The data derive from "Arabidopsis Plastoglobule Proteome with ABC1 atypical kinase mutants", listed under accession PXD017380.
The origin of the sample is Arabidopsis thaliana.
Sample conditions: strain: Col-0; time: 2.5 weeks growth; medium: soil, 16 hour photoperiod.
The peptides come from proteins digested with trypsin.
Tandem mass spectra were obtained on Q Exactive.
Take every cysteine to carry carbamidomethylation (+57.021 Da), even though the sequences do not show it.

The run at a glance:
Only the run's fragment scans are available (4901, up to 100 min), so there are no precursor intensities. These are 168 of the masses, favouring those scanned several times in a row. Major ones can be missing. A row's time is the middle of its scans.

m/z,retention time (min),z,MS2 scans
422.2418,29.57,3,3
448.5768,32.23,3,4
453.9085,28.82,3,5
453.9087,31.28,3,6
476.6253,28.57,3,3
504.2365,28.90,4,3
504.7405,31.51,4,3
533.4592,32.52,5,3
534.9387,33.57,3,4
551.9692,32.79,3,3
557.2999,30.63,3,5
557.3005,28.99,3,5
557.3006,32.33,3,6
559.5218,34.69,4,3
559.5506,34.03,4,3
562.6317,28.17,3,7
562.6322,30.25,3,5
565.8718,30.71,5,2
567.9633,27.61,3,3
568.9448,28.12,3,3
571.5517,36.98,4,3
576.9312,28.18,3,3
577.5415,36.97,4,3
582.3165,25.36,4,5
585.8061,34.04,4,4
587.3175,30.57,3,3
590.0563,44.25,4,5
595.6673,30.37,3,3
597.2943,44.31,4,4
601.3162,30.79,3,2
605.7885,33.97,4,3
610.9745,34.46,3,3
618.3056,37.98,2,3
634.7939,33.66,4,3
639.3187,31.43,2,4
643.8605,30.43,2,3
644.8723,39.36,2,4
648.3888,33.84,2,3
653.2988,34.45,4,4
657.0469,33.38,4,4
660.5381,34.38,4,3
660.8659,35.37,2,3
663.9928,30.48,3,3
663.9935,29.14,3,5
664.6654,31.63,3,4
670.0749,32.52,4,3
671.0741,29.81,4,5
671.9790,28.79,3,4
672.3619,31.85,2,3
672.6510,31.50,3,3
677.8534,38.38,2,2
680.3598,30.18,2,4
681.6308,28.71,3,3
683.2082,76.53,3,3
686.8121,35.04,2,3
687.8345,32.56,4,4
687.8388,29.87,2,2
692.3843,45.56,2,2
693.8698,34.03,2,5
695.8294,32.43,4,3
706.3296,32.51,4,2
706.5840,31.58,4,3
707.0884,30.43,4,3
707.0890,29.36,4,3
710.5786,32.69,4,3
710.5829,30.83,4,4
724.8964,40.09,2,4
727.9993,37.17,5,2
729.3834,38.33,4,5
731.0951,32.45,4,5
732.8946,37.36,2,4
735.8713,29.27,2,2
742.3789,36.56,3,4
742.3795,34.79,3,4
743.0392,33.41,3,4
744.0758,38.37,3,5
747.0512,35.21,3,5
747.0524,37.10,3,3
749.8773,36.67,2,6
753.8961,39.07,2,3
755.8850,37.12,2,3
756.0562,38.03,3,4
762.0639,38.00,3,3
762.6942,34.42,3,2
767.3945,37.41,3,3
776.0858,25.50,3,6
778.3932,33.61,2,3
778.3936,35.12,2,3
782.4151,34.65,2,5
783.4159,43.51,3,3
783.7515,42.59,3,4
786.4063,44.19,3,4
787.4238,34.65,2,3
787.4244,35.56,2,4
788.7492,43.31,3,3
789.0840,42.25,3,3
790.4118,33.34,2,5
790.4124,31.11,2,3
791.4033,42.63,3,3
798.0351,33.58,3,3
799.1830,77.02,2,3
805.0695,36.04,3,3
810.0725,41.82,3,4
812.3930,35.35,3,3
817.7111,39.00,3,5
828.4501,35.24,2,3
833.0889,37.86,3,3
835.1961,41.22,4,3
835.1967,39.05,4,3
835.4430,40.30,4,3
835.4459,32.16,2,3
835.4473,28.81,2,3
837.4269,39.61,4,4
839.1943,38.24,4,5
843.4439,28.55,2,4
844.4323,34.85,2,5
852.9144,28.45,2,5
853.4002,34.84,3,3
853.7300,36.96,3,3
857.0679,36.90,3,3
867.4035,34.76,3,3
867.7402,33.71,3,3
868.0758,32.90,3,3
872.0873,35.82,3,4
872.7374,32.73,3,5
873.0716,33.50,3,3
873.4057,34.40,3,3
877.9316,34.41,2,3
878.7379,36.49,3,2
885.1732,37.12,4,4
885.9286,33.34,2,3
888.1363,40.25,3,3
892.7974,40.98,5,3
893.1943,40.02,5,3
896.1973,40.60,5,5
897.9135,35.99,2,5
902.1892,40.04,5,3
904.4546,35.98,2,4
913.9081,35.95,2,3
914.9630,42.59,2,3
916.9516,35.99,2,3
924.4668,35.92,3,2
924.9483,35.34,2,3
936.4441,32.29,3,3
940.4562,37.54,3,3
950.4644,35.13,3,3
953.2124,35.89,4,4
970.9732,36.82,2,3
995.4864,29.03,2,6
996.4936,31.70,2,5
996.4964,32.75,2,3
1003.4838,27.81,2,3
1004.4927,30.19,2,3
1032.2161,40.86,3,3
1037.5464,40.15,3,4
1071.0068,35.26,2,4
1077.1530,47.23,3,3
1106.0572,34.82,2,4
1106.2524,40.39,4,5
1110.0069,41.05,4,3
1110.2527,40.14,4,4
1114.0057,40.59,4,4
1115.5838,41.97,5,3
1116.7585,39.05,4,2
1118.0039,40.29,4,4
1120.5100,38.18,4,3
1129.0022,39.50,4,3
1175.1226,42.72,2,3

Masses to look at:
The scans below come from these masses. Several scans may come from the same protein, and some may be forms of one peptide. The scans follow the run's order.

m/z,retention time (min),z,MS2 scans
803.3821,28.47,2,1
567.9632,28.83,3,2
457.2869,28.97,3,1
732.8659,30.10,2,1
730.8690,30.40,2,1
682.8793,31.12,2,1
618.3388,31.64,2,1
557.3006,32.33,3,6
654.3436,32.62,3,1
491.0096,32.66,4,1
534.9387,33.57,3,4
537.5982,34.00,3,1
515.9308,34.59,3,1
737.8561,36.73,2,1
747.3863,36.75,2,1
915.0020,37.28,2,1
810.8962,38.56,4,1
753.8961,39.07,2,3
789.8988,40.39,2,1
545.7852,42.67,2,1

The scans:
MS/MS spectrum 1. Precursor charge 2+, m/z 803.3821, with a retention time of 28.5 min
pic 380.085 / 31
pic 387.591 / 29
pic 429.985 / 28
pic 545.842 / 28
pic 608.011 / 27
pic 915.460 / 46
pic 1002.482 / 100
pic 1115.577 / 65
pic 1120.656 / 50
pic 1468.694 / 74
Explained peaks: 915.46 [y9], 1002.48 [y10 +S], 1115.58 [y11 +L]
Likeliest peptide: GVSSCLSGETAVDPAR [60%]
Protein: DUF7734 domain-containing protein (At2g01755, A0A1P8AX61), if the peptide is right

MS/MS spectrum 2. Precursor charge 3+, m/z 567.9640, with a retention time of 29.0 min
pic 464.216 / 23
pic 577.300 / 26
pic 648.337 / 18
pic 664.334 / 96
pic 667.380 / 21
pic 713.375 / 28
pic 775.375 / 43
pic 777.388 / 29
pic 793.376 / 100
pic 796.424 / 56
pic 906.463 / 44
Explained peaks: 464.22 [y4], 577.30 [y5 +L], 664.33 [y6 +S], 793.38 [y7 +E], 906.46 [y8 +L], 667.38 [b7], 796.42 [b8 +E], 775.38 [y7-H2O]
Likeliest peptide: VKPSSPAELESLM(ox)GP(ox)K [40%]
Protein: Glycine cleavage system H protein 1, mitochondrial (GDH1, P25855), if the peptide is right

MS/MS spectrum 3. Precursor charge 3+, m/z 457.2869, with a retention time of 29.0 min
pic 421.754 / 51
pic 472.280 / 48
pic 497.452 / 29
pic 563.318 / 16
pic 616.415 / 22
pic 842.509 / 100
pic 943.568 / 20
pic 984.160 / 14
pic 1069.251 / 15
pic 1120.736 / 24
Explained peaks: 616.42 [y5], 842.51 [y7 +PE], 421.75 [y7++], 943.57 [y8 +T], 472.28 [y8++]
Likeliest peptide: LITVTPETKVLR [85%]
Protein: chorismate mutase (AT9943_LOCUS18837, A0A7G2FDR8)

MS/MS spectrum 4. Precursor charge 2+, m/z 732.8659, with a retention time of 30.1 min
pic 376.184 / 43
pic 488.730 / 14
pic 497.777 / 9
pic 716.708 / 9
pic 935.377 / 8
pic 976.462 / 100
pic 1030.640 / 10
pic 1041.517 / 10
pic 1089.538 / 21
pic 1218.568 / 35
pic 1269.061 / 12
Explained peaks: 976.46 [y9], 488.73 [y9++], 1089.54 [y10 +L], 1218.57 [y11 +E], 376.18 [b3 +FVE]
Likeliest peptide: FVELPEDNTSVSK [90%]
Protein: Glycine cleavage system H protein 1, mitochondrial (GDH1, P25855)

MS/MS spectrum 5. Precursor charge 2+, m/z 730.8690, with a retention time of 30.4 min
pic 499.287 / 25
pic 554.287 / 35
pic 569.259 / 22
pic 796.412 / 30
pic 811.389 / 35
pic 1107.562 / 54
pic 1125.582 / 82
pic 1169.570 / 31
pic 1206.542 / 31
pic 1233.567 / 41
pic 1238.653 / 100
Explained peaks: 1233.57 [y12], 499.29 [b5], 796.41 [b8 +PAE], 1125.58 [b11 +LES], 1238.65 [b12 +L], 1169.57 [y12-CH4SO], 1107.56 [b11-H2O], 554.29 [b11-H2O++], 569.26 [internal PSSPAE]
Likeliest peptide: VKPSSPAELESLM(ox)G [90%]
Protein: Glycine cleavage system H protein 1, mitochondrial (GDH1, P25855)

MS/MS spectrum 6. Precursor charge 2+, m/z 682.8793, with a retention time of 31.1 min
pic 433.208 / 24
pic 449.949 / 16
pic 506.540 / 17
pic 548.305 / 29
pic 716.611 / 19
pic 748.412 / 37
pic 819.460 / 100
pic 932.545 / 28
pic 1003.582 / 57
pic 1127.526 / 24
Explained peaks: 548.31 [y6], 819.46 [y9 +ASI], 932.55 [y10 +L], 1003.58 [y11 +A], 433.21 [b4]
Likeliest peptide: LTM(ox)ALASIGSSVAK [90%]
Protein: Elongation factor Tu, chloroplastic (TUFA, P17745)

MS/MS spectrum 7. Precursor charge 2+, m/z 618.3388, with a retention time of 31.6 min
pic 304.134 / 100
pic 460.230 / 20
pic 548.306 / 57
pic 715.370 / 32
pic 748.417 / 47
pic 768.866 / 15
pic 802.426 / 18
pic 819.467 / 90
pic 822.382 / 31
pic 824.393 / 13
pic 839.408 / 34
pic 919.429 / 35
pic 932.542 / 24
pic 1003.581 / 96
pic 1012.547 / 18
Relative to scan 6, the neutral mass is about 129.08 Da lighter. Shared peaks include that scan's y6, y9, y10 and y11. Shifted by that mass: that scan's b4 to 304.13 (b3 here).
Explained peaks: 548.31 [y6], 748.42 [y8 +SI], 819.47 [y9 +A], 932.54 [y10 +L], 1003.58 [y11 +A], 304.13 [b3 +TMA], 802.43 [y9-NH3]
Likeliest peptide: TMALASIGSSVAK [90%]
Protein: Elongation factor Tu, chloroplastic (TUFA, P17745)

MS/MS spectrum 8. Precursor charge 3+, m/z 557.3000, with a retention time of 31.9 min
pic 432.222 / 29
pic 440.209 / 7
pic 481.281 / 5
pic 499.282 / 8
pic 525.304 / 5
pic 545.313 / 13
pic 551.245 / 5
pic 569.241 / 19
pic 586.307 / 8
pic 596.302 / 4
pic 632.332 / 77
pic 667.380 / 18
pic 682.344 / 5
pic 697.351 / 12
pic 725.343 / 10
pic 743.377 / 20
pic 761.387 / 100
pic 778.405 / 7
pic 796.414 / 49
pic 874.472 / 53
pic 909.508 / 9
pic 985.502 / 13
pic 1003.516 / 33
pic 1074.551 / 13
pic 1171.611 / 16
Explained peaks: 545.31 [y5], 761.39 [y7 +ES], 874.47 [y8 +L], 1003.52 [y9 +E], 1074.55 [y10 +A], 1171.61 [y11 +P], 586.31 [y11++], 499.28 [b5], 667.38 [b7 +PA], 796.41 [b8 +E], 909.51 [b9 +L], 743.38 [y7-H2O], 985.50 [y9-H2O], 481.28 [b5-H2O], 778.41 [b8-H2O]
Likeliest peptide: VKPSSPAELESLMGPK [98%]
Protein: Glycine cleavage system H protein 1, mitochondrial (GDH1, P25855)

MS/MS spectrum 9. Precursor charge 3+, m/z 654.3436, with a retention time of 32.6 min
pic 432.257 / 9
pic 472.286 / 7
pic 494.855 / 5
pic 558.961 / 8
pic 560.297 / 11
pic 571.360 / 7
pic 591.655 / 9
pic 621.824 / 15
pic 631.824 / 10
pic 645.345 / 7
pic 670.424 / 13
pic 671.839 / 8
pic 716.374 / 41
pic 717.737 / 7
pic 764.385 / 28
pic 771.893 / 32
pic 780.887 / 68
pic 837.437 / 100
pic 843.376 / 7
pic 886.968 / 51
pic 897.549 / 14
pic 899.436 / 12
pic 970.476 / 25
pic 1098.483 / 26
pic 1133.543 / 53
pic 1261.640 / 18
Explained peaks: 432.26 [y3 +WVK], 899.44 [y7], 970.48 [y8 +A], 1133.54 [y9 +Y], 1261.64 [y10 +K], 716.37 [y12++ +GL], 780.89 [y13++ +E], 837.44 [y14++ +L], 886.97 [y15++ +V], 771.89 [y13-H2O++]
Likeliest peptide: STVLEGLKYANSHEWVK [99%]
Protein: Glycine cleavage system H protein 1, mitochondrial (GDH1, P25855)

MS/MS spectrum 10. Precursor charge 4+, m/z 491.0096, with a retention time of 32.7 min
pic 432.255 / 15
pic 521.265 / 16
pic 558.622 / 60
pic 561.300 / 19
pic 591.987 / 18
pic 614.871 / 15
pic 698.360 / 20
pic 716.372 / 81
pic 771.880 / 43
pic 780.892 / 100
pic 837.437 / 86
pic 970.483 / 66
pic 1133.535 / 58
Same neutral mass as scan 9, in a different charge state and at about the same time. Recurring here: that scan's y3, y8, y9, y12++, y13++ and y14++.
Explained peaks: 432.26 [y3 +WVK], 561.30 [y4 +E], 698.36 [y5 +H], 970.48 [y8 +ANS], 1133.54 [y9 +Y], 716.37 [y12++ +GLK], 780.89 [y13++ +E], 837.44 [y14++ +L], 558.62 [y14+++], 771.88 [y13-H2O++]
Likeliest peptide: STVLEGLKYANSHEWVK [99%]
Protein: Glycine cleavage system H protein 1, mitochondrial (GDH1, P25855)

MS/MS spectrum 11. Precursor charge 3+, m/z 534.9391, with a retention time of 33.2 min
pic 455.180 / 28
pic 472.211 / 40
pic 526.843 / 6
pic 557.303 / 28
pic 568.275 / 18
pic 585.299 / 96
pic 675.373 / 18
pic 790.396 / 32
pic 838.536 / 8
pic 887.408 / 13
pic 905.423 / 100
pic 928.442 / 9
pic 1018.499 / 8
Explained peaks: 675.37 [y6], 790.40 [y7 +D], 905.42 [y8 +D], 1018.50 [y9 +L], 472.21 [b5], 585.30 [b6 +I], 928.44 [b9 +LDD], 887.41 [y8-H2O], 557.30 [y10-H2O++], 455.18 [b5-NH3], 568.28 [b6-NH3]
Likeliest peptide: KGDGNILDDLNEATK [90%]
Protein: Protein COLD-REGULATED 15A, chloroplastic (COR15A, Q42512)

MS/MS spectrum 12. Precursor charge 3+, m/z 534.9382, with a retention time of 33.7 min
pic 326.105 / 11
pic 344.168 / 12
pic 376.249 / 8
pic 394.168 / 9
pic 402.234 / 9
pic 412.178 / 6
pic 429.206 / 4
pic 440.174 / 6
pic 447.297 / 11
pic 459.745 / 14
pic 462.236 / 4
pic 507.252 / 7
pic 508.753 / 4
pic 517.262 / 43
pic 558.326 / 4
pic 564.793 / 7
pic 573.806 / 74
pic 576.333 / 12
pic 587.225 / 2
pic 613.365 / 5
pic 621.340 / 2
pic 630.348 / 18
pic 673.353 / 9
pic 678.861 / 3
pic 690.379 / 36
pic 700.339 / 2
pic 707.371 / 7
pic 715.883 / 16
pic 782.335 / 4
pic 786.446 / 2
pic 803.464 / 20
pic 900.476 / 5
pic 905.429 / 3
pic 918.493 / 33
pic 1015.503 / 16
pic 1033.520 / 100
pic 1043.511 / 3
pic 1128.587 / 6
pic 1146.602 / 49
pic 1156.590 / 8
Explained peaks: 447.30 [y4], 576.33 [y5 +E], 690.38 [y6 +N], 803.46 [y7 +L], 402.23 [y7++], 918.49 [y8 +D], 459.75 [y8++], 1033.52 [y9 +D], 517.26 [y9++], 1146.60 [y10 +L], 573.81 [y10++], 630.35 [y11++ +I], 715.88 [y13++ +GN], 558.33 [y5-H2O], 673.35 [y6-NH3], 786.45 [y7-NH3], 900.48 [y8-H2O], 1015.50 [y9-H2O], 508.75 [y9-NH3++], 1128.59 [y10-H2O], 564.79 [y10-H2O++], 621.34 [y11-H2O++], 678.86 [y12-NH3++], 707.37 [y13-NH3++], 326.11 [b4-H2O], 440.17 [b5-NH3], 782.34 [b8-H2O]
Likeliest peptide: GDGNILDDLNEATKK [99%]
Protein: Protein COLD-REGULATED 15A, chloroplastic (COR15A, Q42512)

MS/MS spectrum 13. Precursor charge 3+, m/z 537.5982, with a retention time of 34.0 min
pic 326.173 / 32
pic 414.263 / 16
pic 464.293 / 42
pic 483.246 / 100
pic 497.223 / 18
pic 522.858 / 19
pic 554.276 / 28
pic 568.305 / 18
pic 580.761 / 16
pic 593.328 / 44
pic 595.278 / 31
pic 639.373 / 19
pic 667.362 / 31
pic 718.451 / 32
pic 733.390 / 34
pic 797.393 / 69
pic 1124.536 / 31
Explained peaks: 464.29 [y4], 593.33 [y5 +E], 797.39 [y7 +GM(ox)], 326.17 [b3 +VPE], 554.28 [b5 +VE], 667.36 [b6 +L], 733.39 [y7-CH4SO], 639.37 [a6]
Likeliest peptide: VPEVELM(ox)GM(ox)EGFIK [90%]
Protein: Ferredoxin-thioredoxin reductase subunit A2, chloroplastic (FTRA2, Q8LBP6)

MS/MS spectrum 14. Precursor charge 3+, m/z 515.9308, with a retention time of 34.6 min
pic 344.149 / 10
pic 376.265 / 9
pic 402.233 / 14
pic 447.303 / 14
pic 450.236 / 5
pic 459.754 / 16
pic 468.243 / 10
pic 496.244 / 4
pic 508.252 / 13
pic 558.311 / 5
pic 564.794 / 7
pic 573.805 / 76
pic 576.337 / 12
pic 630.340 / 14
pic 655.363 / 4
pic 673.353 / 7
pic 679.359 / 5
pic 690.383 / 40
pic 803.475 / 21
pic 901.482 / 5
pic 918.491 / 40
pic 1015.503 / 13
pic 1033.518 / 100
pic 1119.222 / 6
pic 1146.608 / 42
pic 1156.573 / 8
Compared with scan 12, this peptide measures about 57.02 Da lighter. The peaks in common include that scan's y7, y7++, y8, y8++, y9, y10, y10++ and y11++.
Explained peaks: 576.34 [y5], 690.38 [y6 +N], 803.48 [y7 +L], 402.23 [y7++], 918.49 [y8 +D], 459.75 [y8++], 1033.52 [y9 +D], 1146.61 [y10 +L], 573.81 [y10++], 630.34 [y11++ +I], 673.35 [y6-NH3], 1015.50 [y9-H2O], 508.25 [y9-H2O++], 564.79 [y10-H2O++], 496.24 [b5-NH3], 344.15 [internal LDD]
Likeliest peptide: DGNILDDLNEATKK [99%]
Protein: Protein COLD-REGULATED 15A, chloroplastic (COR15A, Q42512) (or a close relative)

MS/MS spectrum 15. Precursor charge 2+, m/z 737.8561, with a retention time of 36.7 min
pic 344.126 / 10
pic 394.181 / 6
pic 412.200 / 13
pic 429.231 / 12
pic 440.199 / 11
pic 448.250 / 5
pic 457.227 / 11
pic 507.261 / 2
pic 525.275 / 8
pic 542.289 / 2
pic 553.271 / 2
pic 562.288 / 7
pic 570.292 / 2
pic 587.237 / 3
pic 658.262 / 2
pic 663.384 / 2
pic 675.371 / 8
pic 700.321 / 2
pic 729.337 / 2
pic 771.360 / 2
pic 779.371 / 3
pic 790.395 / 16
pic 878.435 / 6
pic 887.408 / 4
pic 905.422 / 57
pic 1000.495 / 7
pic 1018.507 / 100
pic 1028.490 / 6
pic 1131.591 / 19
Relative to scan 12, this peptide measures about 128.10 Da lighter. Moved by the same mass: scan 12's y6 to 562.29 (y5 here), y7 to 675.37 (y6 here), y8 to 790.40 (y7 here), y9 to 905.42 (y8 here), y10 to 1018.51 (y9 here).
Explained peaks: 562.29 [y5], 675.37 [y6 +L], 790.40 [y7 +D], 905.42 [y8 +D], 1018.51 [y9 +L], 1131.59 [y10 +I], 344.13 [b4], 570.29 [b6 +IL], 887.41 [y8-H2O], 1000.50 [y9-H2O], 553.27 [b6-NH3], 729.34 [p-NH3++]
Likeliest peptide: GDGNILDDLNEATK [90%]
Protein: Protein COLD-REGULATED 15A, chloroplastic (COR15A, Q42512)

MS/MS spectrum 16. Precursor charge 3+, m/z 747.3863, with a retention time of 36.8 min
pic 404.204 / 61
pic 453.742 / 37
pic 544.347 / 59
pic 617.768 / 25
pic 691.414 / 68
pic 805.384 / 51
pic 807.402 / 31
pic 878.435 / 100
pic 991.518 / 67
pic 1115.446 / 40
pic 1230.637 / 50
Explained peaks: no ion series assigned
Likeliest peptide: none found

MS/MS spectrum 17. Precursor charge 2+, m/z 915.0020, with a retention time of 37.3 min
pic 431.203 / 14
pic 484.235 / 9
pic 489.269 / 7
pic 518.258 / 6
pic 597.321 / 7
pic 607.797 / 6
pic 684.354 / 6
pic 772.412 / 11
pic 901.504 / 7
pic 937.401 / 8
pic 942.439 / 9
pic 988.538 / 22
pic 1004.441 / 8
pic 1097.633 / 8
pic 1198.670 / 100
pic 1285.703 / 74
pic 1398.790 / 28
Explained peaks: 489.27 [y4], 901.50 [y8], 988.54 [y9 +S], 1198.67 [y11 +PI], 1285.70 [y12 +S], 1398.79 [y13 +L]
Likeliest peptide: TSEILSPISGEIIEVNK [90%]
Protein: Glycine cleavage system H protein 1, mitochondrial (GDH1, P25855)

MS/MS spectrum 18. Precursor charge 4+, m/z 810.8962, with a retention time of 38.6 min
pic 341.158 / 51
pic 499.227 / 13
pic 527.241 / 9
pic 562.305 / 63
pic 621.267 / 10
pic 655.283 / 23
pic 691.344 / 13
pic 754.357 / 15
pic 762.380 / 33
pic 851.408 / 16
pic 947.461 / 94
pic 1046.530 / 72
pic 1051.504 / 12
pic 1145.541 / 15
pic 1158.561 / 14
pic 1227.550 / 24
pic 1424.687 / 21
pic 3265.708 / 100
Explained peaks: 562.31 [y5], 691.34 [y6 +E], 762.38 [y7 +A], 947.46 [y9 +GQ], 1046.53 [y10 +V], 1227.55 [b10], 655.28 [internal PQDWQ], 754.36 [internal PQDWQV]
Likeliest peptide: VYTDETNKFEISIPQDWQVGQAEPNGFK [90%]
Protein: PsbP domain-containing protein 3, chloroplastic (PPD3, Q9S720)

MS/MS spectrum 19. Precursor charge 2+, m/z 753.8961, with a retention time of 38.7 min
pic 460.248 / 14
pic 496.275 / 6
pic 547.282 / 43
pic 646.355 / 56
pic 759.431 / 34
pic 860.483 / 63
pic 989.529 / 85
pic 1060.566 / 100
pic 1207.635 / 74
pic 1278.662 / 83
Explained peaks: 460.25 [y4], 547.28 [y5 +S], 646.36 [y6 +V], 759.43 [y7 +L], 860.48 [y8 +T], 989.53 [y9 +E], 1060.57 [y10 +A], 1207.64 [y11 +F], 1278.66 [y12 +A]
Likeliest peptide: VEAFAETLVSGLDR [99%]
Protein: PsbP domain-containing protein 3, chloroplastic (PPD3, Q9S720)

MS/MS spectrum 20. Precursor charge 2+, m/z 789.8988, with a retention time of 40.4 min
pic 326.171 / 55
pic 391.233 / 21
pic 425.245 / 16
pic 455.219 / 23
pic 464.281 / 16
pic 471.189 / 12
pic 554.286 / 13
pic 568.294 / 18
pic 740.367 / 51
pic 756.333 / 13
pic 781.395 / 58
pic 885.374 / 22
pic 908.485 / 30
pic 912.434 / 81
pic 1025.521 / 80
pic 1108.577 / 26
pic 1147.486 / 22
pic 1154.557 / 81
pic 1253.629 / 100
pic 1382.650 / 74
Explained peaks: 464.28 [y4], 781.40 [y7 +GME], 912.43 [y8 +M], 1025.52 [y9 +L], 1154.56 [y10 +E], 1253.63 [y11 +V], 1382.65 [y12 +E], 740.37 [y13++ +P], 326.17 [b3 +VPE], 425.25 [b4 +V], 554.29 [b5 +E]
Likeliest peptide: VPEVELMGMEGFIK [99%]
Protein: Ferredoxin-thioredoxin reductase subunit A2, chloroplastic (FTRA2, Q8LBP6)

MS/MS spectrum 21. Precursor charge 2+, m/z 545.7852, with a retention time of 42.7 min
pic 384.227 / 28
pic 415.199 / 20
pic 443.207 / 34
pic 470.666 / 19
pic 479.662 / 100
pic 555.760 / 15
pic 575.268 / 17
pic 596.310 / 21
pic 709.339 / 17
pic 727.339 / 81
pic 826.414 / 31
Explained peaks: 384.23 [b4], 596.31 [b6 +PD], 727.34 [b7 +M], 826.41 [b8 +V], 709.34 [b7-H2O]
Likeliest peptide: QVGVPDMVVF [70%]
Protein: Elongation factor Tu, chloroplastic (TUFA, P17745), if the peptide is right

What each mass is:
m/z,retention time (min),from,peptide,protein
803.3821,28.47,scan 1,GVSSCLSGETAVDPAR (uncertain),"DUF7734 domain-containing protein (A0A1P8AX61), if the peptide is right"
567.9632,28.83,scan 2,VKPSSPAELESLM(ox)GP(ox)K (only a guess),"GDH1, if the peptide is right"
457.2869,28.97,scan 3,LITVTPETKVLR,chorismate mutase (A0A7G2FDR8)
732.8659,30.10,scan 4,FVELPEDNTSVSK,GDH1
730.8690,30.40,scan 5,VKPSSPAELESLM(ox)G,GDH1
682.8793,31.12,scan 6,LTM(ox)ALASIGSSVAK,TUFA
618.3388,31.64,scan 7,TMALASIGSSVAK,TUFA
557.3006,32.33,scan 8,VKPSSPAELESLMGPK,GDH1
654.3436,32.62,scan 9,STVLEGLKYANSHEWVK,GDH1
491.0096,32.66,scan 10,STVLEGLKYANSHEWVK,GDH1
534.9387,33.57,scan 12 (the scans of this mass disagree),GDGNILDDLNEATKK,COR15A
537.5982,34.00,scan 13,VPEVELM(ox)GM(ox)EGFIK,FTRA2
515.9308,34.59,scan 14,DGNILDDLNEATKK,COR15A (or a close relative)
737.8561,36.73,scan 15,GDGNILDDLNEATK,COR15A
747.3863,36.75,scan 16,not assigned,-
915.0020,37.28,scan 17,TSEILSPISGEIIEVNK,GDH1
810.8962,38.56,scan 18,VYTDETNKFEISIPQDWQVGQAEPNGFK,PPD3
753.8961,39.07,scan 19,VEAFAETLVSGLDR,PPD3
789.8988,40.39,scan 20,VPEVELMGMEGFIK,FTRA2
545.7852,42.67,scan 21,QVGVPDMVVF (uncertain),"TUFA, if the peptide is right"

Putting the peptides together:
- Scans 4, 5, 8, 9, 10 and 17: 5 peptides of Glycine cleavage system H protein 1, mitochondrial (GDH1, P25855). These scans cover residues 35-51, 74-86, 99-115 and 137-152 of its 165 residues. Scan 2 may belong here too.
- Scans 6 and 7: 2 peptides of Elongation factor Tu, chloroplastic (TUFA, P17745). These scans cover residues 99-112 of its 476 residues. Scan 21 may belong here too.
- Scans 11, 12, 14 and 15: 4 peptides of Protein COLD-REGULATED 15A, chloroplastic (COR15A, Q42512). These scans cover residues 52-67 of its 139 residues. 1 of the peptides could also come from a close relative.
- Scans 18 and 19: 2 peptides of PsbP domain-containing protein 3, chloroplastic (PPD3, Q9S720). These scans cover residues 90-117 and 152-165 of its 247 residues.